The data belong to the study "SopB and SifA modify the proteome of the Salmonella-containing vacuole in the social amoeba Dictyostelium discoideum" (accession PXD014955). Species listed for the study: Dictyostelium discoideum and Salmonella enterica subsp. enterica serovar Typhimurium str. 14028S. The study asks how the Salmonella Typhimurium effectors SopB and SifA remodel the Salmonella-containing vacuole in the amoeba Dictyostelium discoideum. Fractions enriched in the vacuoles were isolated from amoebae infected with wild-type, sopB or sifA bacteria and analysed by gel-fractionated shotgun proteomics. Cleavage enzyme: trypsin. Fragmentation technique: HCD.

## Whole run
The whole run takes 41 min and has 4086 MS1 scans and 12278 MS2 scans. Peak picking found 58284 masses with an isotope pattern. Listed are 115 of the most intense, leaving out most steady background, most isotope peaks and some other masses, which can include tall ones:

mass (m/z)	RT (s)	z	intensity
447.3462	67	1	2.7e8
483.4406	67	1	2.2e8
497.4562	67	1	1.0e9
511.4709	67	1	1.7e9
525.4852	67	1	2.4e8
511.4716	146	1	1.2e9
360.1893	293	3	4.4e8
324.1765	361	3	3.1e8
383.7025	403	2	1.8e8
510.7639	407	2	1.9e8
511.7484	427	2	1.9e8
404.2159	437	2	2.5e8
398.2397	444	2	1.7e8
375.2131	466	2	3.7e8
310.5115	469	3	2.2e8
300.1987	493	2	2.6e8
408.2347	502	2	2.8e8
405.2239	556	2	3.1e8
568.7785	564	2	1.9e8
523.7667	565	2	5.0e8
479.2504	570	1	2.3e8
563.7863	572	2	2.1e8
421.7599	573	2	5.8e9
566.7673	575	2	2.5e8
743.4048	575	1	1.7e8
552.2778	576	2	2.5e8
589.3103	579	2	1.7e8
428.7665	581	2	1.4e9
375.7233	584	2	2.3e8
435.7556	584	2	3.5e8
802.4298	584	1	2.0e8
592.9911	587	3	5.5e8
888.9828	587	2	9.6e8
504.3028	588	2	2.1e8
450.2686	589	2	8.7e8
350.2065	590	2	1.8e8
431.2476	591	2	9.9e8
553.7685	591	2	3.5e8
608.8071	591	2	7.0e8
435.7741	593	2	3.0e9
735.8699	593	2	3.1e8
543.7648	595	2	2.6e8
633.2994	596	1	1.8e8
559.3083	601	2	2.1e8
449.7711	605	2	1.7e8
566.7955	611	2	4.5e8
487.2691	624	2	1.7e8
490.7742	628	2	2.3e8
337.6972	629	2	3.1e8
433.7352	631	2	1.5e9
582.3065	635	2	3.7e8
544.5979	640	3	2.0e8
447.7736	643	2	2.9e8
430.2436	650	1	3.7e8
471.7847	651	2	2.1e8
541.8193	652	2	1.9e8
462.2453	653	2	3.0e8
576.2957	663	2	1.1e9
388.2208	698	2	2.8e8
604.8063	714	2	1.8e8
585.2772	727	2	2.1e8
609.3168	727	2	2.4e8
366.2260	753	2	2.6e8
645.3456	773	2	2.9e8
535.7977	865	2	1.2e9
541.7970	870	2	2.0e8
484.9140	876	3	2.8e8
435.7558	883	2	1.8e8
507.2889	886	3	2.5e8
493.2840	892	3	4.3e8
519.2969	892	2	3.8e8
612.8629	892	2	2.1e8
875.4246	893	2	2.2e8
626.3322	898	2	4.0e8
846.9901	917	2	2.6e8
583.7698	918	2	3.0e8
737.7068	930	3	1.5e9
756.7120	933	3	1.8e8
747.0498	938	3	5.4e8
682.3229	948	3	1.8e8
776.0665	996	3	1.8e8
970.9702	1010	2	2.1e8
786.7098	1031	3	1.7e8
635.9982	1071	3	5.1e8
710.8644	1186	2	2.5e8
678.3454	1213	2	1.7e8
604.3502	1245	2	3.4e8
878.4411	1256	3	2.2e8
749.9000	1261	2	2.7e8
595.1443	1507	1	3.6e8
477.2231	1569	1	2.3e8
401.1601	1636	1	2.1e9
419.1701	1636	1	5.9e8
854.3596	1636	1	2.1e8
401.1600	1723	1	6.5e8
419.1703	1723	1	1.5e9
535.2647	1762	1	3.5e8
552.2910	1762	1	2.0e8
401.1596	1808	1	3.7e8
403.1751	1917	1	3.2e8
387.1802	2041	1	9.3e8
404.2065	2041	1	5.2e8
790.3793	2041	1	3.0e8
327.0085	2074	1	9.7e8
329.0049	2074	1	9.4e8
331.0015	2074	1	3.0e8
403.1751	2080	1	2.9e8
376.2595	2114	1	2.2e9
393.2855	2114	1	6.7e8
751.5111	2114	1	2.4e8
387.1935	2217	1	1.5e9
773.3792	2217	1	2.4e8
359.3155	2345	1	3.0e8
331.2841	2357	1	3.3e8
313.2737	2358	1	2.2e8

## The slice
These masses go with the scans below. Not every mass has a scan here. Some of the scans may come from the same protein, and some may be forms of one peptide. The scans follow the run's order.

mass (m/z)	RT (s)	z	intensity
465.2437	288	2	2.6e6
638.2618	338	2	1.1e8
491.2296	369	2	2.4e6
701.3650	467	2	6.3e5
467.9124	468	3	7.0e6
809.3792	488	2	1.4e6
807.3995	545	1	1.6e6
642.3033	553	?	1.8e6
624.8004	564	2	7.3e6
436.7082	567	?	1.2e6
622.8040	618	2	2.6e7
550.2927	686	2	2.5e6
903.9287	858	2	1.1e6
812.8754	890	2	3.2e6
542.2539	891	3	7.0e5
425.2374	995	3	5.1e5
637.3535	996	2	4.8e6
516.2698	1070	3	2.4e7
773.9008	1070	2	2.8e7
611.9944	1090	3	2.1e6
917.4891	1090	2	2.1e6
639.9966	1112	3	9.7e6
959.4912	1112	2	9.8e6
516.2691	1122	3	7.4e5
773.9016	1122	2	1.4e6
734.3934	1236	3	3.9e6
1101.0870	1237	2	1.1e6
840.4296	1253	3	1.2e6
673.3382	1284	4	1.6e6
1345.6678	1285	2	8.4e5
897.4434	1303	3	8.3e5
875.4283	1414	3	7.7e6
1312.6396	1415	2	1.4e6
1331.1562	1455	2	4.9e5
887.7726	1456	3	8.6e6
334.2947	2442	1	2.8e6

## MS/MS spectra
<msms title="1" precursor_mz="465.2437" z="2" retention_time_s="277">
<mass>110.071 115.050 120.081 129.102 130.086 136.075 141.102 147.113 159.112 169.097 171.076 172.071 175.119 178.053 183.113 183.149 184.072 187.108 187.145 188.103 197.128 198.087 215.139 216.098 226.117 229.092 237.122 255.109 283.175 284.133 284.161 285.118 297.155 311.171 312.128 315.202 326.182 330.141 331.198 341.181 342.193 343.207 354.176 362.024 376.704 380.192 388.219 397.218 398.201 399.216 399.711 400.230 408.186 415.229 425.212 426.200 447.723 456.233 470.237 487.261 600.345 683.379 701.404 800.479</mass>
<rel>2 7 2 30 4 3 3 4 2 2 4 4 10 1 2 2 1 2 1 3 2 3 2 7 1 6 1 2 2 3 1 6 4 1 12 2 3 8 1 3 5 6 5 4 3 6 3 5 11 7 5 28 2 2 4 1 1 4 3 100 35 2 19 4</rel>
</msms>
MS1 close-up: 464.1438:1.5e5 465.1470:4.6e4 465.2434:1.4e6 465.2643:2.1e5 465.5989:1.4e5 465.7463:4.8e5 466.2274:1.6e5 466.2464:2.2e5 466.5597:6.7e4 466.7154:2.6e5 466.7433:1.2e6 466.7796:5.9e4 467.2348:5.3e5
Proposed peptide: GGNTLSGPAR
Confidence in the match: confident, 99%
From: Large ribosomal subunit protein eL8 (rpl7a, Q54ZD1)
Peak labels: b2 at 115.050 | int(PA-CO) at 141.102 | int(PA) at 169.097 | int(GN) at 172.071 | y1 at 175.119 | int(TL-CO) at 187.145 | int(NT-CO) at 188.103 | int(TL-H2O) at 197.128 | int(NT-H2O) at 198.087 | int(TL) at 215.139 | int(NT) at 216.098 | int(GPA) at 226.117 | b3 at 229.092 | b4-H2O at 312.128 | y3-NH3 at 326.182 | b4 at 330.141 | y7-H2O++ at 342.193 | y3 at 343.207 | y8-H2O++ at 399.216 | y8-NH3++ at 399.711 | y4 at 400.230 | b5-H2O at 425.212 | b5-NH3 at 426.200 | parent-H2O++ at 456.233 | y5-NH3 at 470.237 | y5 at 487.261 | y6 at 600.345 | y7-H2O at 683.379

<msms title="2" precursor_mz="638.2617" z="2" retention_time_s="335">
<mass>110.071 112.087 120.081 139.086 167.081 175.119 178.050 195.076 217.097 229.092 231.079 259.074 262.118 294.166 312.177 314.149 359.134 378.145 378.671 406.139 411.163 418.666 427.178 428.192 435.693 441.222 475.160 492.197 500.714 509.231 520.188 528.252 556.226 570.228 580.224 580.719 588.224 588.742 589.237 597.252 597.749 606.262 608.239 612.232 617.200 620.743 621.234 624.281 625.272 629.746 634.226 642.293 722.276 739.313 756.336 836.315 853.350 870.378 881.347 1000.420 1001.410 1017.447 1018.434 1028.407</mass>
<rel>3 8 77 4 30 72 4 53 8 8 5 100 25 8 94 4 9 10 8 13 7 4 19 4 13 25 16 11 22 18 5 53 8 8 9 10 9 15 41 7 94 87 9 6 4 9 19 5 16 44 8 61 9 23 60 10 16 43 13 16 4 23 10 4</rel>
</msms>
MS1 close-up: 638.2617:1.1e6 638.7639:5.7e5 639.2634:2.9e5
Proposed peptide: (pyro)-QM(ox)FNNNSEHR
Confidence in the match: confident, 99%
From: Large ribosomal subunit protein eL8 (rpl7a, Q54ZD1)
Peak labels: immonium H at 110.071 | immonium R-NH3 at 112.087 | immonium F at 120.081 | y1 at 175.119 | b2-CH4SO at 195.076 | int(NN) at 229.092 | a2 at 231.079 | b2 at 259.074 | int(FN) at 262.118 | y2-H2O at 294.166 | y2 at 312.177 | a3 at 378.145 | y6++ at 378.671 | b3 at 406.139 | y7-NH3++ at 427.178 | y7++ at 435.693 | y3 at 441.222 | y8-NH3++ at 500.714 | y8++ at 509.231 | b4 at 520.188 | y4 at 528.252 | b5-CH4SO at 570.228 | parent-CH4SO++ at 606.262 | b5-NH3 at 617.200 | y5-H2O at 624.281 | y5-NH3 at 625.272 | parent-NH3++ at 629.746 | b5 at 634.226 | y5 at 642.293 | y6-NH3 at 739.313 | y6 at 756.336 | y7-NH3 at 853.350 | y7 at 870.378 | y8-NH3 at 1000.420 | y8 at 1017.447

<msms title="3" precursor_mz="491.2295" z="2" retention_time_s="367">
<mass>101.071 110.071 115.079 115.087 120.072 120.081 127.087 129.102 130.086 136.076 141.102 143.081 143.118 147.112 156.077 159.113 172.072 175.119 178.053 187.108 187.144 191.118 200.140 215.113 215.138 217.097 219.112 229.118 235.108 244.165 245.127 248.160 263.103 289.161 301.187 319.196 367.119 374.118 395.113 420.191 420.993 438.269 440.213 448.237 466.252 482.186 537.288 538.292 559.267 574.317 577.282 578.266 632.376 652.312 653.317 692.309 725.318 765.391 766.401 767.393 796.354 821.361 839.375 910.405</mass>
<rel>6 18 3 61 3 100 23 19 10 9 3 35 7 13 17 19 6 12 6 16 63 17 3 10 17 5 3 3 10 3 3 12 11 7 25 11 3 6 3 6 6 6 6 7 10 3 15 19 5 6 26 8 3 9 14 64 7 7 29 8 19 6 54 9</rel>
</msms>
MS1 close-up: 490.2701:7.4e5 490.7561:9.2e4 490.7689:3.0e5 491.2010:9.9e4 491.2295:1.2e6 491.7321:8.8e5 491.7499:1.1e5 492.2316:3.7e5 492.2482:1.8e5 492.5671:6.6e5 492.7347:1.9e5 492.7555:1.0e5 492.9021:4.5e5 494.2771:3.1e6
Proposed peptide: AAFDEEATK
Confidence in the match: confident, 99%
From: F-actin-capping protein subunit alpha (acpB, P13022)
Peak labels: a2 at 115.087 | immonium F at 120.081 | y1-H2O at 129.102 | y1-NH3 at 130.086 | b2 at 143.081 | y1 at 147.112 | int(AF-CO) at 191.118 | int(AF) at 219.112 | int(FD-CO) at 235.108 | y2 at 248.160 | int(FD) at 263.103 | y3-H2O at 301.187 | y3 at 319.196 | int(DEE) at 374.118 | y7++ at 420.191 | y4 at 448.237 | y5-H2O at 559.267 | y5 at 577.282 | y6 at 692.309 | y7-H2O at 821.361 | y7 at 839.375 | y8 at 910.405

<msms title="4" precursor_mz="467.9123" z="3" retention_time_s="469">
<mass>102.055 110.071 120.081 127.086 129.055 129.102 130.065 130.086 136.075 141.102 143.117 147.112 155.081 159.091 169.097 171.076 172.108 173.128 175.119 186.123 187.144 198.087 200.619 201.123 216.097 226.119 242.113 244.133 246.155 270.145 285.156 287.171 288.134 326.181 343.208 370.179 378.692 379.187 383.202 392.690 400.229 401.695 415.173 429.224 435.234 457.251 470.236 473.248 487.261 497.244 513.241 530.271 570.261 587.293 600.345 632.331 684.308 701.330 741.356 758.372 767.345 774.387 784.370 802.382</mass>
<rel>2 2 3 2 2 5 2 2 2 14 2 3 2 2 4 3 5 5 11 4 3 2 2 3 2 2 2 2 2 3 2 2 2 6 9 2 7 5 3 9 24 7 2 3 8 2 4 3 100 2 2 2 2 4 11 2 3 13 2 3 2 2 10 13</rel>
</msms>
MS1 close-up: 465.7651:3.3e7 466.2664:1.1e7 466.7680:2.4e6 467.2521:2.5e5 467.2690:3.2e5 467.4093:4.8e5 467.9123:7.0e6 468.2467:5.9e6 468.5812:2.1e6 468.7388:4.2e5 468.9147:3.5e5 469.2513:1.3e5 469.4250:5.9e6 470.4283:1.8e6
Relative to scan 1, this peptide measures about 472.24 Da heavier. The peaks in common include scan 1's y1, y3, y4, y5 and y6. Shifted by that mass: that scan's b2 to 587.293 (b5 here), b3 to 701.330 (b6 here), b4 to 802.382 (b7 here).
Proposed peptide: (cam)-KTWGGNTLSGPAR
Confidence in the match: probable, 85%
Runners-up: K(cam)TWGGNTLSGPAR (unlikely, 5%)
From: Large ribosomal subunit protein eL8 (rpl7a, Q54ZD1)
Peak labels, taking the likeliest candidate: int(GP-CO) at 127.086 | int(PA-CO) at 141.102 | int(GP) at 155.081 | immonium W at 159.091 | int(PA) at 169.097 | y3++ at 172.108 | int(LS-CO) at 173.128 | y1 at 175.119 | b1 at 186.123 | int(NT-H2O) at 198.087 | y4++ at 200.619 | int(LS) at 201.123 | int(NT) at 216.097 | int(GPA) at 226.119 | int(SGP) at 242.113 | y5++ at 244.133 | y2 at 246.155 | b2-NH3 at 270.145 | b2 at 287.171 | int(TW) at 288.134 | y3-NH3 at 326.181 | y3 at 343.208 | y4-NH3 at 383.202 | b7-H2O++ at 392.690 | y4 at 400.229 | b7++ at 401.695 | int(WGGN) at 415.173 | y5-NH3 at 470.236 | b3 at 473.248 | y5 at 487.261 | b4-NH3 at 513.241 | b4 at 530.271 | b5-NH3 at 570.261 | b5 at 587.293 | y6 at 600.345 | b6-NH3 at 684.308 | b6 at 701.330 | a7 at 774.387 | b7-H2O at 784.370 | b7 at 802.382

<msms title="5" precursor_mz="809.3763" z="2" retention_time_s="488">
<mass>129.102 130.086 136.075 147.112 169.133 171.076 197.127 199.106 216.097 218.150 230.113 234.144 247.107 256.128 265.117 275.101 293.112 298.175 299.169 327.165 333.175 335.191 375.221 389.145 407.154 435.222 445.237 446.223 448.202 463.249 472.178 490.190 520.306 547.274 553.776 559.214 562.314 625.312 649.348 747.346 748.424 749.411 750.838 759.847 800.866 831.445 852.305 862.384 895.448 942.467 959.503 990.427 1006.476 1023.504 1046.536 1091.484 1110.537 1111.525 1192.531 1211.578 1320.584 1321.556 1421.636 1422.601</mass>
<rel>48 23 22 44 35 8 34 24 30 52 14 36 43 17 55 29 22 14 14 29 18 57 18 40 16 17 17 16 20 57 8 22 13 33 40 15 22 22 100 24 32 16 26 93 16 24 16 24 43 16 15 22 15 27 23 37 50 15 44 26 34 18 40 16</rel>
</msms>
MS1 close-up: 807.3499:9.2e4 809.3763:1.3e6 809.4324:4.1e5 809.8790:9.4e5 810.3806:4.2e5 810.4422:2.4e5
Proposed peptide: EYNTSQM(ox)VSVQTSK
Confidence in the match: confident, 99%
From: F-actin-capping protein subunit alpha (acpB, P13022)
Peak labels: y1-H2O at 129.102 | y1-NH3 at 130.086 | immonium Y at 136.075 | y1 at 147.112 | int(NT) at 216.097 | int(QT) at 230.113 | y2 at 234.144 | a2 at 265.117 | b2-H2O at 275.101 | b2 at 293.112 | y3 at 335.191 | b3-H2O at 389.145 | b3 at 407.154 | y4-H2O at 445.237 | y4-NH3 at 446.223 | y4 at 463.249 | b4-H2O at 490.190 | y5 at 562.314 | y6 at 649.348 | y7 at 748.424 | parent-NH3++ at 800.866 | b7-H2O at 852.305 | y8 at 895.448 | y9-NH3 at 1006.476 | y9 at 1023.504 | y10-CH4SO at 1046.536 | y10 at 1110.537 | y11 at 1211.578

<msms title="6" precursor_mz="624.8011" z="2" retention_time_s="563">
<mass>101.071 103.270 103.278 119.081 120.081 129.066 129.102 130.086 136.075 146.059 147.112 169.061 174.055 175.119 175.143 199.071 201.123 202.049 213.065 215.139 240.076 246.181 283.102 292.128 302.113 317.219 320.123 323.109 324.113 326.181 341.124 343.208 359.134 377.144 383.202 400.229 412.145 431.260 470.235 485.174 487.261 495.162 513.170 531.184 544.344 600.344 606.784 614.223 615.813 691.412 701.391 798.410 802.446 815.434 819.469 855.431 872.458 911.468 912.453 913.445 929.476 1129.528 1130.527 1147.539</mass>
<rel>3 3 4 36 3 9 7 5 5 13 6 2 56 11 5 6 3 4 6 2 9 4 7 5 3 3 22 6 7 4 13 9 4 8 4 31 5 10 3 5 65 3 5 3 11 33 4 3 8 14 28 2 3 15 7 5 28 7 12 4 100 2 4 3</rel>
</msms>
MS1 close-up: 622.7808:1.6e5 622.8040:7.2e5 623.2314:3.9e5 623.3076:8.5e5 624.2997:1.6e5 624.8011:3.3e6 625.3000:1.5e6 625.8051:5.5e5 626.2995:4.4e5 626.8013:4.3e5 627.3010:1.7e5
Relative to scan 4, the neutral mass is about 153.13 Da lighter. Shared peaks include scan 4's y1, y3, y4, y5 and y6. Shifted by that mass: that scan's b3 to 320.123 (b2 here), b4 to 377.144 (b3 here).
Proposed peptide: TW(diox)GGNTLSGPAR
Confidence in the match: probable, 90%
From: Large ribosomal subunit protein eL8 (rpl7a, Q54ZD1)
Peak labels: y1 at 175.119 | int(LS) at 201.123 | int(TL) at 215.139 | a2 at 292.128 | b2-H2O at 302.113 | b2 at 320.123 | y3-NH3 at 326.181 | y3 at 343.208 | b3-H2O at 359.134 | b3 at 377.144 | y4-NH3 at 383.202 | y4 at 400.229 | y5-NH3 at 470.235 | y5 at 487.261 | b5-NH3 at 531.184 | y6 at 600.344 | y7 at 701.391 | y8-NH3 at 798.410 | y8 at 815.434 | y9-NH3 at 855.431 | y9 at 872.458 | y10-H2O at 911.468 | y10-NH3 at 912.453 | y10 at 929.476 | y11-H2O at 1129.528 | y11-NH3 at 1130.527 | y11 at 1147.539

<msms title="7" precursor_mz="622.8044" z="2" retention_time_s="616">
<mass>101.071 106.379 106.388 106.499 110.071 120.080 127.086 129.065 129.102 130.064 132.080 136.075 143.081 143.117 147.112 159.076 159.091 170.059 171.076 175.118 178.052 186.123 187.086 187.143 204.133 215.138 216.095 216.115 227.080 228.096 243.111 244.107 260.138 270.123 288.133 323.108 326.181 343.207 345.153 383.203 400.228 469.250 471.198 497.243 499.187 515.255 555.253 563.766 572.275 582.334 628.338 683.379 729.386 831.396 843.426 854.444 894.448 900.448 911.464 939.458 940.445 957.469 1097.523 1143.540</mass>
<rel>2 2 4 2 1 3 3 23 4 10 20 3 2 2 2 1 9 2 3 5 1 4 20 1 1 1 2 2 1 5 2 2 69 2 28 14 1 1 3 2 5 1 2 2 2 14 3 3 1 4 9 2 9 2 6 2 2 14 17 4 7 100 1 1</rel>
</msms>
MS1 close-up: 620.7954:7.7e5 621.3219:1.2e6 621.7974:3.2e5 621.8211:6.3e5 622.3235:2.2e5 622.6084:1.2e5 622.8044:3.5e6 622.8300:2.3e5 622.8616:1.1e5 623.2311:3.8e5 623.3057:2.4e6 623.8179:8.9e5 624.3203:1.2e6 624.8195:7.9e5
Against scan 6, the neutral mass is about 3.99 Da lighter. Recurring here: scan 6's y1, y3 and y4. Moved by the same mass: scan 6's y11 to 1143.540.
Proposed peptide: TWGGNTLS(fo)GPAR
Confidence in the match: probable, 90%
From: Large ribosomal subunit protein eL8 (rpl7a, Q54ZD1)
Peak labels: immonium W at 159.091 | y1 at 175.118 | int(TL-CO) at 187.143 | int(TL) at 215.138 | int(NT) at 216.095 | int(WG) at 244.107 | a2 at 260.138 | b2-H2O at 270.123 | b2 at 288.133 | y3-NH3 at 326.181 | y3 at 343.207 | b3 at 345.153 | y4-NH3 at 383.203 | y4 at 400.228 | y5-H2O at 497.243 | b5-NH3 at 499.187 | y5 at 515.255 | y11-NH3++ at 563.766 | y11++ at 572.275 | y6 at 628.338 | y7 at 729.386 | y8 at 843.426 | y9 at 900.448 | y10-H2O at 939.458 | y10-NH3 at 940.445 | y10 at 957.469 | y11 at 1143.540

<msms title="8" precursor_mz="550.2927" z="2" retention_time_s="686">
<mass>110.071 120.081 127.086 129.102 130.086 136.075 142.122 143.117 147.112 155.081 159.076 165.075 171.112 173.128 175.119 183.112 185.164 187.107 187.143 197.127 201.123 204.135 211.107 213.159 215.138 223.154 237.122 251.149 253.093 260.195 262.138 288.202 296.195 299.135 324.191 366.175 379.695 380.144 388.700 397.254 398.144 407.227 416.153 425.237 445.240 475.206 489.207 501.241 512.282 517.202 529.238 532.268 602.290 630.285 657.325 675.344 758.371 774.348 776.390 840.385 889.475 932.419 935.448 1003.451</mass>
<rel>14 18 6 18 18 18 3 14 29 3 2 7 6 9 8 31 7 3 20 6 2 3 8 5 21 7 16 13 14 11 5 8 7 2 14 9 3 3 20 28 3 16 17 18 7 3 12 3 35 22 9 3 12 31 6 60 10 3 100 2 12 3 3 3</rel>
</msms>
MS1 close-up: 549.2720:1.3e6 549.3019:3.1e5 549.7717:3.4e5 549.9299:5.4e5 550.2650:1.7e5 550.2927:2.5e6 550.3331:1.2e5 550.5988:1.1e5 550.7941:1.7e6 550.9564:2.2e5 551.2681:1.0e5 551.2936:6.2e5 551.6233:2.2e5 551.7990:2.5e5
Proposed peptide: (pyro)-QVITYDHIK
Confidence in the match: confident, 99%
From: F-actin-capping protein subunit alpha (acpB, P13022)
Peak labels: immonium H at 110.071 | y1-H2O at 129.102 | y1-NH3 at 130.086 | immonium Y at 136.075 | y1 at 147.112 | a2 at 183.112 | int(VI-CO) at 185.164 | int(IT-CO) at 187.143 | int(IT-H2O) at 197.127 | b2 at 211.107 | int(VI) at 213.159 | int(IT) at 215.138 | int(HI-CO) at 223.154 | int(HI) at 251.149 | int(DH) at 253.093 | y2 at 260.195 | a3 at 296.195 | b3 at 324.191 | int(DHI) at 366.175 | y6-H2O++ at 379.695 | int(TYD) at 380.144 | y6++ at 388.700 | y3 at 397.254 | b4-H2O at 407.227 | int(YDH) at 416.153 | b4 at 425.237 | y7++ at 445.240 | y4 at 512.282 | int(TYDH) at 517.202 | int(YDHI) at 529.238 | y5 at 675.344 | y6 at 776.390 | b7 at 840.385 | y7 at 889.475

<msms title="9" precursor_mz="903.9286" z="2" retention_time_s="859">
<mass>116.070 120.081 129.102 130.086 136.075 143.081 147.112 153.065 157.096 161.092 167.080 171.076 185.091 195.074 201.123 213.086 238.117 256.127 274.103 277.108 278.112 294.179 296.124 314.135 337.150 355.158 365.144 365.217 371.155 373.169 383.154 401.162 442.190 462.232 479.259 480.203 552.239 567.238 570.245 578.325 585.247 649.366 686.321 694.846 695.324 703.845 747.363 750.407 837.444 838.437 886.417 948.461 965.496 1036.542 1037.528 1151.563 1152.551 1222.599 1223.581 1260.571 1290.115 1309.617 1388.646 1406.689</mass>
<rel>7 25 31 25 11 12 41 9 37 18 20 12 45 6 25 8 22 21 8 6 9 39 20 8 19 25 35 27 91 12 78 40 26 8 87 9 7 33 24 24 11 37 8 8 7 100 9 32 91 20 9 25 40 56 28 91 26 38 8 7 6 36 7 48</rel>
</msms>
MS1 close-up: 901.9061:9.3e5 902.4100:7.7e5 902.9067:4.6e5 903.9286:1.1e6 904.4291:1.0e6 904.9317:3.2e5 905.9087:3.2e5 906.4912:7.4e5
Proposed peptide: (pyro)-QTTSPSADAQSTAVNAFK
Confidence in the match: confident, 99%
From: F-actin-capping protein subunit alpha (acpB, P13022)
Peak labels: immonium F at 120.081 | y1-H2O at 129.102 | y1-NH3 at 130.086 | y1 at 147.112 | a2 at 185.091 | b2-H2O at 195.074 | b2 at 213.086 | int(PSA-H2O) at 238.117 | int(PSA) at 256.127 | int(SAD) at 274.103 | y2 at 294.179 | b3-H2O at 296.124 | b3 at 314.135 | y3 at 365.217 | int(PSAD) at 371.155 | a4 at 373.169 | b4-H2O at 383.154 | b4 at 401.162 | int(PSADA) at 442.190 | y4-NH3 at 462.232 | y4 at 479.259 | b5-H2O at 480.203 | b6-H2O at 567.238 | int(PSADAQ) at 570.245 | y5 at 578.325 | b6 at 585.247 | y6 at 649.366 | y14-H2O++ at 694.846 | y14-NH3++ at 695.324 | y14++ at 703.845 | y15++ at 747.363 | y7 at 750.407 | y8 at 837.444 | y9-NH3 at 948.461 | y9 at 965.496 | y10 at 1036.542 | y11 at 1151.563 | y12 at 1222.599 | y13 at 1309.617 | y14-H2O at 1388.646 | y14 at 1406.689

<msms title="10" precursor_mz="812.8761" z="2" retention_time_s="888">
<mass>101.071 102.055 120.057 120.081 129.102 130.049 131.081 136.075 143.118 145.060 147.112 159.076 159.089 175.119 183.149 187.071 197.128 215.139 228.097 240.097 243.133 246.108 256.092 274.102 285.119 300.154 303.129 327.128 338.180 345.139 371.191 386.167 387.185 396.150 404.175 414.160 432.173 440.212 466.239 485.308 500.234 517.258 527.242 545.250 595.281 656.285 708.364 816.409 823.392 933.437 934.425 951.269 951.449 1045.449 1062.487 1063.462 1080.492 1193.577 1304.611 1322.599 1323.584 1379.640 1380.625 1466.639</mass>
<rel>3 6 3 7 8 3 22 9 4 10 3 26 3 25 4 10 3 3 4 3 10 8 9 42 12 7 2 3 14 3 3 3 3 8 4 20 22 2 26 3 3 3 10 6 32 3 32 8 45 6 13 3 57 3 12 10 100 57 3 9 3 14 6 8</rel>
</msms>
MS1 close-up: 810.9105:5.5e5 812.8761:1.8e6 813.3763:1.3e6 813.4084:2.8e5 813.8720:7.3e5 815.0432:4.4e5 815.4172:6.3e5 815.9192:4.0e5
Proposed peptide: SASGEIEQDIEQYR
Confidence in the match: confident, 99%
From: F-actin-capping protein subunit alpha (acpB, P13022)
Peak labels: immonium Q at 101.071 | immonium E at 102.055 | a2 at 131.081 | immonium Y at 136.075 | int(SG) at 145.060 | b2 at 159.076 | y1 at 175.119 | int(GE) at 187.071 | int(EI-CO) at 215.139 | b3-H2O at 228.097 | int(EI) at 243.133 | b3 at 246.108 | int(SGE-H2O) at 256.092 | int(SGE) at 274.102 | b4-H2O at 285.119 | int(GEI) at 300.154 | b4 at 303.129 | y2 at 338.180 | int(ASGE) at 345.139 | int(IEQ) at 371.191 | int(SGEI) at 387.185 | a5 at 404.175 | b5-H2O at 414.160 | b5 at 432.173 | y3 at 466.239 | int(EIEQ) at 500.234 | a6 at 517.258 | b6-H2O at 527.242 | b6 at 545.250 | y4 at 595.281 | b7-H2O at 656.285 | y5 at 708.364 | y6 at 823.392 | y7-H2O at 933.437 | y7-NH3 at 934.425 | y7 at 951.449 | y8-H2O at 1062.487 | y8-NH3 at 1063.462 | y8 at 1080.492 | y9 at 1193.577 | y10-H2O at 1304.611 | y11 at 1379.640

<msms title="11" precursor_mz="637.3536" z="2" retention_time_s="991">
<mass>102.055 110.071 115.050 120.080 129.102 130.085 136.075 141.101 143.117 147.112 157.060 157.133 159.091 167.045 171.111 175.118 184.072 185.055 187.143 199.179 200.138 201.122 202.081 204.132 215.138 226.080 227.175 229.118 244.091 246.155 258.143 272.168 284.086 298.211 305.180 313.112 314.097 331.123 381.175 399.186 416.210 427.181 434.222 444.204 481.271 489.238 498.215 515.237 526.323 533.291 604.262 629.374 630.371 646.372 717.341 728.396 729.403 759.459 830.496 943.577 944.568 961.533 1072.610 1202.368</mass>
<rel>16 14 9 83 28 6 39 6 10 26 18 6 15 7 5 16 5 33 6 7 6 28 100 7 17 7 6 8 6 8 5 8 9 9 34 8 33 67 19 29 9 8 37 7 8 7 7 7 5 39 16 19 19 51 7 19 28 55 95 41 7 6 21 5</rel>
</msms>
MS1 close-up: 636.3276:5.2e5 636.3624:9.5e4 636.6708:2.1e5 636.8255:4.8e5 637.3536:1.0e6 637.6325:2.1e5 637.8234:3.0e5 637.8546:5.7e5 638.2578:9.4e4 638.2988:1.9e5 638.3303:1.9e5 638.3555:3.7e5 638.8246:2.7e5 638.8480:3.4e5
Proposed peptide: SNELALLVESAK
Confidence in the match: confident, 99%
From: Large ribosomal subunit protein eL8 (rpl7a, Q54ZD1)
Peak labels: immonium E at 102.055 | y1-H2O at 129.102 | y1-NH3 at 130.085 | y1 at 147.112 | b2-H2O at 184.072 | b2-NH3 at 185.055 | int(LL-CO) at 199.179 | y2-H2O at 200.138 | y2-NH3 at 201.122 | b2 at 202.081 | int(NE-H2O) at 226.080 | int(LL) at 227.175 | int(VE) at 229.118 | int(NE) at 244.091 | int(LAL) at 298.211 | y3 at 305.180 | b3-H2O at 313.112 | b3-NH3 at 314.097 | b3 at 331.123 | y4-H2O at 416.210 | b4-NH3 at 427.181 | y4 at 434.222 | b4 at 444.204 | b5-NH3 at 498.215 | y5 at 533.291 | y6 at 646.372 | y7 at 759.459 | y8 at 830.496 | y9 at 943.577 | y10 at 1072.610

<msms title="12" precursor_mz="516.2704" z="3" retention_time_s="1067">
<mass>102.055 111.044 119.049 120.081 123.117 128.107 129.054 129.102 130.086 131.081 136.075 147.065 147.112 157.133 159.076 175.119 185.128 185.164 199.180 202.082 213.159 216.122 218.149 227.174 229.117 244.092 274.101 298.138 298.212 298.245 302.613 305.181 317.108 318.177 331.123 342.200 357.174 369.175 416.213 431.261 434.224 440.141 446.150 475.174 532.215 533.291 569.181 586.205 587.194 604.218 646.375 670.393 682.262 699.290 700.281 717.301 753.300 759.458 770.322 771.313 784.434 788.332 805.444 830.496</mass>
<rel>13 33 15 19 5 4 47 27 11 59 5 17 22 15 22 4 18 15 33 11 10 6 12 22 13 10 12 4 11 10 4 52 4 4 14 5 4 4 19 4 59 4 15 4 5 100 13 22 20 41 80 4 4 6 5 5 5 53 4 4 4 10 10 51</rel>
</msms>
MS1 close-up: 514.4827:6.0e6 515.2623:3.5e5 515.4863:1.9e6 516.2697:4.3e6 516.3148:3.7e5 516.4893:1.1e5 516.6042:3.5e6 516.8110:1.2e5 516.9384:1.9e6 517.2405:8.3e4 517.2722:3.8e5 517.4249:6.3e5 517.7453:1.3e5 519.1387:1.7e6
Compared with scan 11, this peptide measures about 273.10 Da heavier. The peaks in common include scan 11's y1, y3, y4, y5, y6, y7 and y8. Shifted by that mass: scan 11's b2 to 475.174 (b5 here), b3 to 604.218 (b6 here), b4 to 717.301 (b7 here).
Proposed peptide: SADSNELALLVESAK
Confidence in the match: confident, 99%
From: Large ribosomal subunit protein eL8 (rpl7a, Q54ZD1)
Peak labels: immonium E at 102.055 | y1-H2O at 129.102 | y1-NH3 at 130.086 | a2 at 131.081 | y1 at 147.112 | int(LA-CO) at 157.133 | b2 at 159.076 | int(LA) at 185.128 | int(LV-CO) at 185.164 | int(LL-CO) at 199.180 | int(SN) at 202.082 | int(LV) at 213.159 | y2 at 218.149 | int(LL) at 227.174 | int(VE) at 229.117 | int(NE) at 244.092 | b3 at 274.101 | int(LAL) at 298.212 | y3 at 305.181 | int(DSN) at 317.108 | int(SNE) at 331.123 | int(LVE) at 342.200 | int(NEL) at 357.174 | y4-H2O at 416.213 | y4 at 434.224 | int(DSNE) at 446.150 | b5 at 475.174 | y5 at 533.291 | b6-H2O at 586.205 | b6-NH3 at 587.194 | b6 at 604.218 | y6 at 646.375 | b7-H2O at 699.290 | b7-NH3 at 700.281 | b7 at 717.301 | y7 at 759.458 | b8-H2O at 770.322 | b8-NH3 at 771.313 | b8 at 788.332 | y8 at 830.496

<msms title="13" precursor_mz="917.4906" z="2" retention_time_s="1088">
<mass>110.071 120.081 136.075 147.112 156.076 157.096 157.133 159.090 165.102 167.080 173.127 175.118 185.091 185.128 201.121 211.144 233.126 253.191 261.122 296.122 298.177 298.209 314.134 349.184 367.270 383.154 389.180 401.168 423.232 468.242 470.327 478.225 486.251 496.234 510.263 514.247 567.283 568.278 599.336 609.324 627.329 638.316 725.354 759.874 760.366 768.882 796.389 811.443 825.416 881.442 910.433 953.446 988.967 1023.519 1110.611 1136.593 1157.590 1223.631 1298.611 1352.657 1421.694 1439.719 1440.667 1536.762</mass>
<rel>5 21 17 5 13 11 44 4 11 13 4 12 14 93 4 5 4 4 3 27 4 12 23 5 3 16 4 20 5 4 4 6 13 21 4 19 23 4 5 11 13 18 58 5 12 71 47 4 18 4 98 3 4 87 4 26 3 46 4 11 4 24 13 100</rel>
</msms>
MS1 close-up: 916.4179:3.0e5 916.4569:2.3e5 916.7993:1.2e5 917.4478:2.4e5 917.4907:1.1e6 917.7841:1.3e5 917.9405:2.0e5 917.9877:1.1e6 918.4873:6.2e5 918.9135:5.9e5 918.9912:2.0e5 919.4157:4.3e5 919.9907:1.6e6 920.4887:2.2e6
Proposed peptide: ALLPSESLLNASAGSTFR
Confidence in the match: confident, 99%
From: F-actin-capping protein subunit alpha (acpB, P13022)
Peak labels: immonium F at 120.081 | int(PS-CO) at 157.096 | a2 at 157.133 | int(PS-H2O) at 167.080 | int(SL-CO) at 173.127 | y1 at 175.118 | int(PS) at 185.091 | b2 at 185.128 | int(SL) at 201.121 | int(LP) at 211.144 | int(PSE-H2O) at 296.122 | b3 at 298.209 | int(PSE) at 314.134 | y3 at 423.232 | y4 at 510.263 | int(PSESL) at 514.247 | y5 at 567.283 | int(PSESLL) at 627.329 | y6 at 638.316 | y7 at 725.354 | y15-H2O++ at 759.874 | y15-NH3++ at 760.366 | y15++ at 768.882 | y8 at 796.389 | b8 at 811.443 | y16++ at 825.416 | y9 at 910.433 | y10 at 1023.519 | y11 at 1136.593 | y12 at 1223.631 | y13 at 1352.657 | y14-H2O at 1421.694 | y14 at 1439.719 | y15 at 1536.762

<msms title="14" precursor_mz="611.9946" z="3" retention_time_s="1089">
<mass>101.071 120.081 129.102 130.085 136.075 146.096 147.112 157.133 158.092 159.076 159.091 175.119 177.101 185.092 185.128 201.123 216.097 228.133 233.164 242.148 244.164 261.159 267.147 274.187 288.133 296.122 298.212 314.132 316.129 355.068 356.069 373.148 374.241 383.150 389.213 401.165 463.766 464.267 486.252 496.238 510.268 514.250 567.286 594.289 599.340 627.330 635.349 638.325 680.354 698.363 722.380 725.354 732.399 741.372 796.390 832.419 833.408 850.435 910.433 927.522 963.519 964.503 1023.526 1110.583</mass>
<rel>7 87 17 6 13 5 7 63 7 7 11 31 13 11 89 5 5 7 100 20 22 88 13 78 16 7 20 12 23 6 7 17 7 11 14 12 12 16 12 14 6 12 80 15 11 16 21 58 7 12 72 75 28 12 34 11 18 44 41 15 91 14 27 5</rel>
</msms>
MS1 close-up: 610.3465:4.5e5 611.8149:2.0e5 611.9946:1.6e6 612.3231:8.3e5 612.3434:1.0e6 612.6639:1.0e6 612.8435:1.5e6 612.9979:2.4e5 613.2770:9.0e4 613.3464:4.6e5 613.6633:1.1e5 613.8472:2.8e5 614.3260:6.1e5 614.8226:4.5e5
Same neutral mass as scan 13, in a different charge state and at about the same time. Shared peaks include scan 13's y1, y4, y5, y6, y7, y8, y9 and y10.
Proposed peptide: ALLPSESLLNASAGSTFR
Confidence in the match: confident, 99%
From: F-actin-capping protein subunit alpha (acpB, P13022)
Peak labels: immonium F at 120.081 | a2 at 157.133 | y1-NH3 at 158.092 | y1 at 175.119 | b2 at 185.128 | int(SAG) at 216.097 | int(PSE-H2O) at 296.122 | b3 at 298.212 | int(PSE) at 314.132 | int(PSES) at 401.165 | y4 at 510.268 | int(PSESL) at 514.250 | y5 at 567.286 | int(PSESLL) at 627.330 | y6 at 638.325 | b7-H2O at 680.354 | b7 at 698.363 | y7 at 725.354 | y8 at 796.390 | y9 at 910.433 | y10 at 1023.526

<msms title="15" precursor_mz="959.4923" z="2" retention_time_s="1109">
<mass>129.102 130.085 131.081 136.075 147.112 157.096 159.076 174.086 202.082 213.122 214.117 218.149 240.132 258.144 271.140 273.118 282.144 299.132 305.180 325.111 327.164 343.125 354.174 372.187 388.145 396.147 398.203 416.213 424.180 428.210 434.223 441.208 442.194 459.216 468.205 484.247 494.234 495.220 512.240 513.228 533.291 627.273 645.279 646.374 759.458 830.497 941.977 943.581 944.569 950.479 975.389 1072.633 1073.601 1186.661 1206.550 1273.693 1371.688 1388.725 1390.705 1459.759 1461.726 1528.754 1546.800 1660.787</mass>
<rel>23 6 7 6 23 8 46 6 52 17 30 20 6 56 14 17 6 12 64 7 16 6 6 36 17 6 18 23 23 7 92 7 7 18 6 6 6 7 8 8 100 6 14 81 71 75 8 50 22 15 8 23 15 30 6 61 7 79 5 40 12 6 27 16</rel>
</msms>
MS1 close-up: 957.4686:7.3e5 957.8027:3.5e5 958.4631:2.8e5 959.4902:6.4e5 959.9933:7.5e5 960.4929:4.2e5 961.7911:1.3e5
Against scan 12, this peptide measures about 371.18 Da heavier. The peaks in common include that scan's y1, y2, y3, y4, y5, y6, y7 and y8. Shifted by that mass: scan 12's b3 to 645.279 (b7 here), b6 to 975.389 (b10 here).
Proposed peptide: TGVNSADSNELALLVESAK
Confidence in the match: confident, 99%
From: Large ribosomal subunit protein eL8 (rpl7a, Q54ZD1)
Peak labels: y1-H2O at 129.102 | y1-NH3 at 130.085 | a2 at 131.081 | y1 at 147.112 | int(GV) at 157.096 | b2 at 159.076 | int(NS-CO) at 174.086 | int(NS) at 202.082 | int(VN) at 214.117 | y2 at 218.149 | b3-H2O at 240.132 | b3 at 258.144 | int(GVN) at 271.140 | int(NSA) at 273.118 | y3 at 305.180 | b4-H2O at 354.174 | b4 at 372.187 | int(NSAD) at 388.145 | y4-H2O at 416.213 | int(NELA) at 428.210 | y4 at 434.223 | b5-H2O at 441.208 | b5-NH3 at 442.194 | b5 at 459.216 | b6-H2O at 512.240 | b6-NH3 at 513.228 | y5 at 533.291 | b7-H2O at 627.273 | b7 at 645.279 | y6 at 646.374 | y7 at 759.458 | y8 at 830.497 | y9 at 943.581 | parent-H2O++ at 950.479 | b10 at 975.389 | y11 at 1186.661 | y12 at 1273.693 | y13-NH3 at 1371.688 | y13 at 1388.725 | y14 at 1459.759 | y15 at 1546.800

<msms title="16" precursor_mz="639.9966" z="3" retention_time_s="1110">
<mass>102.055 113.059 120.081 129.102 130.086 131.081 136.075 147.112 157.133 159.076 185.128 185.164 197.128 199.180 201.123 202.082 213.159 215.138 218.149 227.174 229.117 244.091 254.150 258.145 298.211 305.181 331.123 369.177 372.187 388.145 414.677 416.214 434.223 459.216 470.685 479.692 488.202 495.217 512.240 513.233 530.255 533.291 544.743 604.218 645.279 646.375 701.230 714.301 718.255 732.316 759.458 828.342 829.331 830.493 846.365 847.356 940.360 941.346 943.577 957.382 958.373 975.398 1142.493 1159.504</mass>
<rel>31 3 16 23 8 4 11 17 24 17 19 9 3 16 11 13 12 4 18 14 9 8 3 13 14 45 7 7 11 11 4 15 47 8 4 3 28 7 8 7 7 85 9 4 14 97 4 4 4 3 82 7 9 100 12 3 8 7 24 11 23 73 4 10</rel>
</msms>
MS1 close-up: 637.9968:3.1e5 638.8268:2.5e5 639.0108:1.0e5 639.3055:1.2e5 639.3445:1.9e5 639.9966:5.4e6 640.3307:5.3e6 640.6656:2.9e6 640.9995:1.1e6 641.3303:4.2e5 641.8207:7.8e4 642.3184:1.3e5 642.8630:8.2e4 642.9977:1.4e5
The same neutral mass as scan 15, at another charge and at about the same time. Recurring here: scan 15's y2, y3, y4, y5, y6, y7, y8 and y9.
Proposed peptide: TGVNSADSNELALLVESAK
Confidence in the match: confident, 99%
From: Large ribosomal subunit protein eL8 (rpl7a, Q54ZD1)
Peak labels: immonium E at 102.055 | y1-H2O at 129.102 | y1-NH3 at 130.086 | a2 at 131.081 | y1 at 147.112 | int(LA-CO) at 157.133 | b2 at 159.076 | int(LA) at 185.128 | int(LV-CO) at 185.164 | int(LL-CO) at 199.180 | y2-NH3 at 201.123 | int(NS) at 202.082 | int(LV) at 213.159 | y2 at 218.149 | int(LL) at 227.174 | int(VE) at 229.117 | int(NE) at 244.091 | b3 at 258.145 | int(LAL) at 298.211 | y3 at 305.181 | int(SNE) at 331.123 | b4 at 372.187 | int(NSAD) at 388.145 | y4-H2O at 416.214 | y4 at 434.223 | b5 at 459.216 | b6-H2O at 512.240 | b6-NH3 at 513.233 | b6 at 530.255 | y5 at 533.291 | b7 at 645.279 | y6 at 646.375 | b8-H2O at 714.301 | b8 at 732.316 | y7 at 759.458 | b9-H2O at 828.342 | b9-NH3 at 829.331 | y8 at 830.493 | y9 at 943.577 | b10-H2O at 957.382 | b10-NH3 at 958.373 | b10 at 975.398 | b12-NH3 at 1142.493

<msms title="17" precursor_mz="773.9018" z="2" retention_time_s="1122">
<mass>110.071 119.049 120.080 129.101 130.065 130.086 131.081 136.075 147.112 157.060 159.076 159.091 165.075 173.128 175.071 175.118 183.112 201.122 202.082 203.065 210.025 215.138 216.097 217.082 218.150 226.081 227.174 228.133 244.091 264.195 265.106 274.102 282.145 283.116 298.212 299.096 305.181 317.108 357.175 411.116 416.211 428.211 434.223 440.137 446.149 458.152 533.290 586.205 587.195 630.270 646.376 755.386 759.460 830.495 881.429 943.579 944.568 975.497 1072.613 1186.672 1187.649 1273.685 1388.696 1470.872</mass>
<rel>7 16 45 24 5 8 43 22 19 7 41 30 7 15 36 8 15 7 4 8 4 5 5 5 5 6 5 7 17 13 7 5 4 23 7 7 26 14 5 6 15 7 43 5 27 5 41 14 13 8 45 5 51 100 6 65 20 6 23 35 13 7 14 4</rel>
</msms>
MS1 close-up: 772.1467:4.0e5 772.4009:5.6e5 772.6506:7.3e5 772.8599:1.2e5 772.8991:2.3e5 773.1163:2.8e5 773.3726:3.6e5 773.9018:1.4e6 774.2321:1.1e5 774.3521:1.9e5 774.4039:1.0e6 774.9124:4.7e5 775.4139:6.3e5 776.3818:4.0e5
The same neutral mass as scan 12, at another charge. Shared peaks include that scan's y1, y2, y3, y4, y5, y6, y7 and y8.
Proposed peptide: SADSNELALLVESAK
Confidence in the match: confident, 99%
From: Large ribosomal subunit protein eL8 (rpl7a, Q54ZD1)
Peak labels: y1-H2O at 129.101 | y1-NH3 at 130.086 | a2 at 131.081 | y1 at 147.112 | b2 at 159.076 | int(DS-CO) at 175.071 | y2-NH3 at 201.122 | int(SN) at 202.082 | int(DS) at 203.065 | int(NE-CO) at 216.097 | int(ES) at 217.082 | y2 at 218.150 | int(NE-H2O) at 226.081 | int(LL) at 227.174 | int(NE) at 244.091 | b3 at 274.102 | int(LAL) at 298.212 | int(DSN-H2O) at 299.096 | y3 at 305.181 | int(DSN) at 317.108 | int(NEL) at 357.175 | y4-H2O at 416.211 | int(NELA) at 428.211 | y4 at 434.223 | int(DSNE) at 446.149 | b5-NH3 at 458.152 | y5 at 533.290 | b6-H2O at 586.205 | b6-NH3 at 587.195 | y6 at 646.376 | y7 at 759.460 | y8 at 830.495 | y9 at 943.579 | y10 at 1072.613 | y11 at 1186.672 | y12 at 1273.685

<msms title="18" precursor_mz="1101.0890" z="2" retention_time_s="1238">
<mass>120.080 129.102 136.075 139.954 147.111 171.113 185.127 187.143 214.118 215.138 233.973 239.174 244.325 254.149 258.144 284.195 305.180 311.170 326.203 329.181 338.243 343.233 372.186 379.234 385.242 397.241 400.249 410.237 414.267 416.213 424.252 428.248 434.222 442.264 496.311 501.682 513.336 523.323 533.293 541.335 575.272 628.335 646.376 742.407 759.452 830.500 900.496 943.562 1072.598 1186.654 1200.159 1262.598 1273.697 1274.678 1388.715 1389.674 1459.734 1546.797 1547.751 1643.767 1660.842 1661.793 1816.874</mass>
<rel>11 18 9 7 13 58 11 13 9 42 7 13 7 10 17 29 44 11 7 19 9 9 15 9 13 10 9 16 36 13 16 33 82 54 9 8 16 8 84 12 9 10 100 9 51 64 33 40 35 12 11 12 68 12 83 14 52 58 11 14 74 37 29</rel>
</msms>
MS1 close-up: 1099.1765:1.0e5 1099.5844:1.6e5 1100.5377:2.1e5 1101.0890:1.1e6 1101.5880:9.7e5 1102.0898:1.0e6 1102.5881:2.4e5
Against scan 15, this peptide measures about 283.19 Da heavier. Shared peaks include scan 15's y5, y6, y7, y8, y11, y12, y13 and y15. Shifted by that mass: scan 15's b2 to 442.264 (b5 here), b3 to 541.335 (b6 here), b5 to 742.407 (b8 here).
Proposed peptide: VALTGVNSADSNELALLVESAK
Confidence in the match: confident, 99%
From: Large ribosomal subunit protein eL8 (rpl7a, Q54ZD1)
Peak labels: y1-H2O at 129.102 | y1 at 147.111 | b2 at 171.113 | int(AL) at 185.127 | int(LT-CO) at 187.143 | int(VN) at 214.118 | int(LT) at 215.138 | int(TGV) at 258.144 | b3 at 284.195 | y3 at 305.180 | int(TGVN) at 372.186 | b4 at 385.242 | a5 at 414.267 | y4-H2O at 416.213 | b5-H2O at 424.252 | y4 at 434.222 | b5 at 442.264 | a6 at 513.336 | b6-H2O at 523.323 | y5 at 533.293 | b6 at 541.335 | y6 at 646.376 | b8 at 742.407 | y7 at 759.452 | y8 at 830.500 | y11 at 1186.654 | y12 at 1273.697 | y13 at 1388.715 | y15 at 1546.797 | y16 at 1660.842

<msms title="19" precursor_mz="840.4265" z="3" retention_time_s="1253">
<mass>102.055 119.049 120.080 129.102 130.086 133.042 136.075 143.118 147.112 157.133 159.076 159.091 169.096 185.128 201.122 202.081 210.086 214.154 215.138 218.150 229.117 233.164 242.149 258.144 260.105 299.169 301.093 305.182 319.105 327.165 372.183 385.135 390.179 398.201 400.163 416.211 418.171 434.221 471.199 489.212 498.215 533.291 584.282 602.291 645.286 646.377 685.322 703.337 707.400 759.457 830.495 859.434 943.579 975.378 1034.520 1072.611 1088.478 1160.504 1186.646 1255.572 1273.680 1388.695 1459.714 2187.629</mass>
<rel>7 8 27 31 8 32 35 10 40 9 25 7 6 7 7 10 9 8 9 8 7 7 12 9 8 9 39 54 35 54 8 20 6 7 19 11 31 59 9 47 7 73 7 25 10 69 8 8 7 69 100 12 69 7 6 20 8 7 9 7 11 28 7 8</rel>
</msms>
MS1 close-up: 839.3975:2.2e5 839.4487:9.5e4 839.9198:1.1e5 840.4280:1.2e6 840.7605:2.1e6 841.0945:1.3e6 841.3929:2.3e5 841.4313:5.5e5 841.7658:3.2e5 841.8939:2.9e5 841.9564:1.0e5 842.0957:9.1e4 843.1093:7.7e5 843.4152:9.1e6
Against scan 18, the neutral mass is about 318.09 Da heavier. Recurring here: that scan's y3, y4, y5, y6, y7, y8, y11 and y12. Moved by the same mass: scan 18's b2 to 489.212 (b5 here), b3 to 602.291 (b6 here), b4 to 703.337 (b7 here), b6 to 859.434 (b9 here).
Proposed peptide: ASC(cam)VALTGVNSADSNELALLVESAK
Confidence in the match: confident, 99%
From: Large ribosomal subunit protein eL8 (rpl7a, Q54ZD1)
Peak labels: immonium E at 102.055 | y1-H2O at 129.102 | y1-NH3 at 130.086 | immonium C(cam) at 133.042 | y1 at 147.112 | int(AL-CO) at 157.133 | b2 at 159.076 | int(AL) at 185.128 | y2-NH3 at 201.122 | int(NS) at 202.081 | int(LT) at 215.138 | y2 at 218.150 | int(VE) at 229.117 | y5-H2O++ at 258.144 | int(C(cam)V) at 260.105 | b3-H2O at 301.093 | y3 at 305.182 | b3 at 319.105 | int(TGVN) at 372.183 | a4 at 390.179 | b4-H2O at 400.163 | y4-H2O at 416.211 | b4 at 418.171 | y4 at 434.221 | b5-H2O at 471.199 | b5 at 489.212 | y5 at 533.291 | b6-H2O at 584.282 | b6 at 602.291 | y6 at 646.377 | b7-H2O at 685.322 | b7 at 703.337 | y7 at 759.457 | y8 at 830.495 | b9 at 859.434 | y9 at 943.579 | y10 at 1072.611 | y11 at 1186.646 | y12 at 1273.680

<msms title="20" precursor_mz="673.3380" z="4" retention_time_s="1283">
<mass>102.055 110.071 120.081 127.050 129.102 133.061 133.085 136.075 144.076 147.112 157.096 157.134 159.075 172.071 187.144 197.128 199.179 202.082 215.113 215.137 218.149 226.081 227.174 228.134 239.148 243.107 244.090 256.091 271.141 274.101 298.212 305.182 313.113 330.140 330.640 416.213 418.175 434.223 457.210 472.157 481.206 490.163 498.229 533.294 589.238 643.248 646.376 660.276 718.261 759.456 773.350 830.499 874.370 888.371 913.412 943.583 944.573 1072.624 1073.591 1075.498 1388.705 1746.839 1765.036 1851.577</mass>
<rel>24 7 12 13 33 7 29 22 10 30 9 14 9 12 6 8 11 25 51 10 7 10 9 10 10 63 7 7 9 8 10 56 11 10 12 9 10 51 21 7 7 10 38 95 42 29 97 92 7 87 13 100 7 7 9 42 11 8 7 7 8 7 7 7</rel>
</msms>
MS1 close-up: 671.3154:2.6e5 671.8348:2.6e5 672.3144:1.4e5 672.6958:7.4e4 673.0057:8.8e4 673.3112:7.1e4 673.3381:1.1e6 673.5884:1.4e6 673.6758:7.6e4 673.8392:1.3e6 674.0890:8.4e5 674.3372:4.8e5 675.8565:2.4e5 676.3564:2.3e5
Relative to scan 19, this peptide measures about 171.07 Da heavier. Recurring here: that scan's y3, y4, y5, y6, y7, y8, y9 and y10. Moved by the same mass: scan 19's b2 to 330.140 (b3 here), b3 to 490.163 (b4 here), b4 to 589.238 (b5 here), b5 to 660.276 (b6 here), b6 to 773.350 (b7 here).
Proposed peptide: (cam)-NASC(cam)VALTGVNSADSNELALLVESAK
Confidence in the match: probable, 85%
Runners-up: none of these (unlikely, 15%)
From: Large ribosomal subunit protein eL8 (rpl7a, Q54ZD1)
Peak labels: immonium E at 102.055 | y1-H2O at 129.102 | a1 at 144.076 | y1 at 147.112 | int(GV) at 157.096 | int(AS) at 159.075 | b1 at 172.071 | int(LT-CO) at 187.144 | int(LT-H2O) at 197.128 | int(LL-CO) at 199.179 | int(NS) at 202.082 | a2 at 215.113 | int(LT) at 215.137 | y2 at 218.149 | b2-NH3 at 226.081 | int(LL) at 227.174 | b2 at 243.107 | int(NE) at 244.090 | int(SAD-H2O) at 256.091 | int(GVN) at 271.141 | int(SAD) at 274.101 | int(LAL) at 298.212 | y3 at 305.182 | b3-NH3 at 313.113 | b3 at 330.140 | y4-H2O at 416.213 | int(ASC(cam)V) at 418.175 | y4 at 434.223 | b4-H2O at 472.157 | b4 at 490.163 | y5 at 533.294 | b5 at 589.238 | b6-NH3 at 643.248 | y6 at 646.376 | b6 at 660.276 | y7 at 759.456 | b7 at 773.350 | y8 at 830.499 | b9-H2O at 913.412 | y9 at 943.583 | y10 at 1072.624 | y13 at 1388.705

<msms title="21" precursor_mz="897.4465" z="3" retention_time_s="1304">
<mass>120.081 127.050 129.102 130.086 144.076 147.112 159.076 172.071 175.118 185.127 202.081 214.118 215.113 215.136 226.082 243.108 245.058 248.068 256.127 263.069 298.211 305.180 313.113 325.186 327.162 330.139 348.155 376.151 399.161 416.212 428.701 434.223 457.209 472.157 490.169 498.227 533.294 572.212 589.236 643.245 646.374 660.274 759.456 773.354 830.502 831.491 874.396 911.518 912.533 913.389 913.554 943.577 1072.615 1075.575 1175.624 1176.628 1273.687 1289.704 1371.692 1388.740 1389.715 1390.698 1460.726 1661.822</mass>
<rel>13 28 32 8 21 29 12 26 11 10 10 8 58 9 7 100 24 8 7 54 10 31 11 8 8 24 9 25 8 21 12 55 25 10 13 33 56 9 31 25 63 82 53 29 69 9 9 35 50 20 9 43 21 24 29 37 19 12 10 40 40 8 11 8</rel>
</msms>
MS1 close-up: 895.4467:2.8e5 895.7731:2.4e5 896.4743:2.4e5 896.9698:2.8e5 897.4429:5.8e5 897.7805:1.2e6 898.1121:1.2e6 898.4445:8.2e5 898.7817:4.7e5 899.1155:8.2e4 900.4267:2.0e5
The same neutral mass as scan 20, in a different charge state and at about the same time. Shared peaks include that scan's y3, y4, y5, y6, y7, y8, y9 and y10.
Proposed peptide: (cam)-NASC(cam)VALTGVNSADSNELALLVESAK
Confidence in the match: likely, 80%
Runners-up: none of these (unlikely, 20%)
From: Large ribosomal subunit protein eL8 (rpl7a, Q54ZD1), if the peptide is right
Peak labels: y1-H2O at 129.102 | y1-NH3 at 130.086 | a1 at 144.076 | y1 at 147.112 | int(AS) at 159.076 | b1 at 172.071 | int(AL) at 185.127 | int(NS) at 202.081 | int(VN) at 214.118 | a2 at 215.113 | int(LT) at 215.136 | b2-NH3 at 226.082 | b2 at 243.108 | int(SC(cam)) at 248.068 | int(LAL) at 298.211 | y3 at 305.180 | b3-NH3 at 313.113 | b3 at 330.139 | y4-H2O at 416.212 | y4 at 434.223 | b4-H2O at 472.157 | b4 at 490.169 | y5 at 533.294 | b5-NH3 at 572.212 | b5 at 589.236 | b6-NH3 at 643.245 | y6 at 646.374 | b6 at 660.274 | y7 at 759.456 | b7 at 773.354 | y8 at 830.502 | b8 at 874.396 | y9 at 943.577 | y10 at 1072.615 | y12 at 1273.687 | y13-NH3 at 1371.692

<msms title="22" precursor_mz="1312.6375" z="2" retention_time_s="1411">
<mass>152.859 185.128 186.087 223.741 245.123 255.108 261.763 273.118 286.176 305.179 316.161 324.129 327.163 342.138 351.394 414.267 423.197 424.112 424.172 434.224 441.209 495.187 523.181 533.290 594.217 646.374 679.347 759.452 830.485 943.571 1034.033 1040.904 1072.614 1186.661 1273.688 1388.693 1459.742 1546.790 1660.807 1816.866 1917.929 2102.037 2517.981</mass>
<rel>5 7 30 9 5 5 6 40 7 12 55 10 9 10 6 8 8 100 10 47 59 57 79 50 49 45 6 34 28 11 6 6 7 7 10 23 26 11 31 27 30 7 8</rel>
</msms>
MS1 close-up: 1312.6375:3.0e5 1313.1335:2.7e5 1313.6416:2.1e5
Relative to scan 20, the neutral mass is about 66.06 Da lighter. The peaks in common include that scan's y4, y5, y6, y7, y8, y9, y10 and y13. Moved by the same mass: scan 20's b5 to 523.181, b6 to 594.217.
Proposed peptide: NASC(triox)VALTGVNSADSNELALLVESAK
Confidence in the match: probable, 90%
From: Large ribosomal subunit protein eL8 (rpl7a, Q54ZD1)
Peak labels: int(AL) at 185.128 | b2 at 186.087 | a3 at 245.123 | b3-H2O at 255.108 | b3 at 273.118 | int(ALT) at 286.176 | y3 at 305.179 | b4 at 424.112 | y4 at 434.224 | a5 at 495.187 | b5 at 523.181 | y5 at 533.290 | b6 at 594.217 | y6 at 646.374 | y7 at 759.452 | y8 at 830.485 | y9 at 943.571 | y10 at 1072.614 | y11 at 1186.661 | y12 at 1273.688 | y13 at 1388.693 | y14 at 1459.742 | y15 at 1546.790 | y16 at 1660.807 | y19 at 1917.929

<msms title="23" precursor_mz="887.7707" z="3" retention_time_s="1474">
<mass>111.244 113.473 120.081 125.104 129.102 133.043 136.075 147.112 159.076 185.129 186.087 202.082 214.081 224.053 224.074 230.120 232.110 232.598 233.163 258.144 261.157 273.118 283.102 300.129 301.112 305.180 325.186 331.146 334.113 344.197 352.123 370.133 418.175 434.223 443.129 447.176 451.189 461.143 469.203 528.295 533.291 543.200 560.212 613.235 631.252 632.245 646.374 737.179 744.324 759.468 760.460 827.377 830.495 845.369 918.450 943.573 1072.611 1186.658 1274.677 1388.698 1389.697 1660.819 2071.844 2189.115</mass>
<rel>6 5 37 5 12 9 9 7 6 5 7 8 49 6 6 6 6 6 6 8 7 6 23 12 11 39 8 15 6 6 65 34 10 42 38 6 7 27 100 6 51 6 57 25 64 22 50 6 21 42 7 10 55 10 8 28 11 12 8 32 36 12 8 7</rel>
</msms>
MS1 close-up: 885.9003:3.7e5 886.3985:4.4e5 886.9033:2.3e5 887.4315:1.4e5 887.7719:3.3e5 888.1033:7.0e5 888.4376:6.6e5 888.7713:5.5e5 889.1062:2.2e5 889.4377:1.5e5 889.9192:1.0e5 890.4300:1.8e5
Against scan 20, this peptide measures about 29.03 Da lighter. Recurring here: that scan's y3, y4, y5, y6, y7, y8, y9 and y10. Moved by the same mass: that scan's b2 to 214.081, b3 to 301.112, b5 to 560.212, b6 to 631.252, b7 to 744.324.
Proposed peptide: (fo)-NASC(cam)VALTGVNSADSNELALLVESAK
Confidence in the match: probable, 90%
From: Large ribosomal subunit protein eL8 (rpl7a, Q54ZD1)
Peak labels: y1-H2O at 129.102 | immonium C(cam) at 133.043 | y1 at 147.112 | int(AS) at 159.076 | int(AL) at 185.129 | a2 at 186.087 | int(NS) at 202.082 | b2 at 214.081 | y5-H2O++ at 258.144 | a3 at 273.118 | b3-H2O at 283.102 | b3 at 301.112 | y3 at 305.180 | int(ASC(cam)V) at 418.175 | y4 at 434.223 | b4-H2O at 443.129 | b4 at 461.143 | y10-NH3++ at 528.295 | y5 at 533.291 | b5 at 560.212 | b6-H2O at 613.235 | b6 at 631.252 | y6 at 646.374 | b7 at 744.324 | y7 at 759.468 | b8-H2O at 827.377 | y8 at 830.495 | b8 at 845.369 | y9 at 943.573 | y10 at 1072.611 | y11 at 1186.658 | y16 at 1660.819

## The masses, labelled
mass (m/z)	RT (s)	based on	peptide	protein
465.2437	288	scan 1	GGNTLSGPAR	rpl7a
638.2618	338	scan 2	(pyro)-QM(ox)FNNNSEHR	rpl7a
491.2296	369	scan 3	AAFDEEATK	acpB
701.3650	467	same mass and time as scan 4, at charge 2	(cam)-KTWGGNTLSGPAR (site uncertain)	rpl7a
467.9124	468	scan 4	(cam)-KTWGGNTLSGPAR (site uncertain)	rpl7a
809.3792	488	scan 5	EYNTSQM(ox)VSVQTSK	acpB
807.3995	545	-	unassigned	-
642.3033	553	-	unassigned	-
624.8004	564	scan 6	TW(diox)GGNTLSGPAR	rpl7a
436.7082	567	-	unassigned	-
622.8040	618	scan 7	TWGGNTLS(fo)GPAR	rpl7a
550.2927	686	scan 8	(pyro)-QVITYDHIK	acpB
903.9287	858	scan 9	(pyro)-QTTSPSADAQSTAVNAFK	acpB
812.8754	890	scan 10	SASGEIEQDIEQYR	acpB
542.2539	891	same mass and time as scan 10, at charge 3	SASGEIEQDIEQYR	acpB
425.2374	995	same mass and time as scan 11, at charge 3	SNELALLVESAK	rpl7a
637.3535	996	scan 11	SNELALLVESAK	rpl7a
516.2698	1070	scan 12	SADSNELALLVESAK	rpl7a
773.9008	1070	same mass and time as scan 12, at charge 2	SADSNELALLVESAK	rpl7a
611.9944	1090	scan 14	ALLPSESLLNASAGSTFR	acpB
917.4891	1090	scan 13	ALLPSESLLNASAGSTFR	acpB
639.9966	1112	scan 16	TGVNSADSNELALLVESAK	rpl7a
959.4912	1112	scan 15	TGVNSADSNELALLVESAK	rpl7a
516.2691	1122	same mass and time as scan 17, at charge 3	SADSNELALLVESAK	rpl7a
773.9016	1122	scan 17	SADSNELALLVESAK	rpl7a
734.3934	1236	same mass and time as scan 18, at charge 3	VALTGVNSADSNELALLVESAK	rpl7a
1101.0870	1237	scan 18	VALTGVNSADSNELALLVESAK	rpl7a
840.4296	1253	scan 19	ASC(cam)VALTGVNSADSNELALLVESAK	rpl7a
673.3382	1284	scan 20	(cam)-NASC(cam)VALTGVNSADSNELALLVESAK	rpl7a
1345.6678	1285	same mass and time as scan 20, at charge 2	(cam)-NASC(cam)VALTGVNSADSNELALLVESAK	rpl7a
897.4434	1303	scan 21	(cam)-NASC(cam)VALTGVNSADSNELALLVESAK (uncertain)	rpl7a, if the peptide is right
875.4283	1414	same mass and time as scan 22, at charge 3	NASC(triox)VALTGVNSADSNELALLVESAK	rpl7a
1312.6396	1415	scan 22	NASC(triox)VALTGVNSADSNELALLVESAK	rpl7a
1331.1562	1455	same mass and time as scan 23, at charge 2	(fo)-NASC(cam)VALTGVNSADSNELALLVESAK	rpl7a
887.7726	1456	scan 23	(fo)-NASC(cam)VALTGVNSADSNELALLVESAK	rpl7a
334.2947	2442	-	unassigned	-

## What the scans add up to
- Scans 1, 2, 4, 6, 7, 11, 12, 15, 16, 17, 18, 19, 20, 22 and 23: 10 peptides of Large ribosomal subunit protein eL8 (rpl7a, Q54ZD1). These scans cover residues 217-265 of its 285 residues. Scan 21 may belong here too.
- Scans 3, 5, 8, 9, 10, 13 and 14: 6 peptides of F-actin-capping protein subunit alpha (acpB, P13022). These scans cover residues 32-63, 86-94, 102-124 and 209-226 of its 281 residues.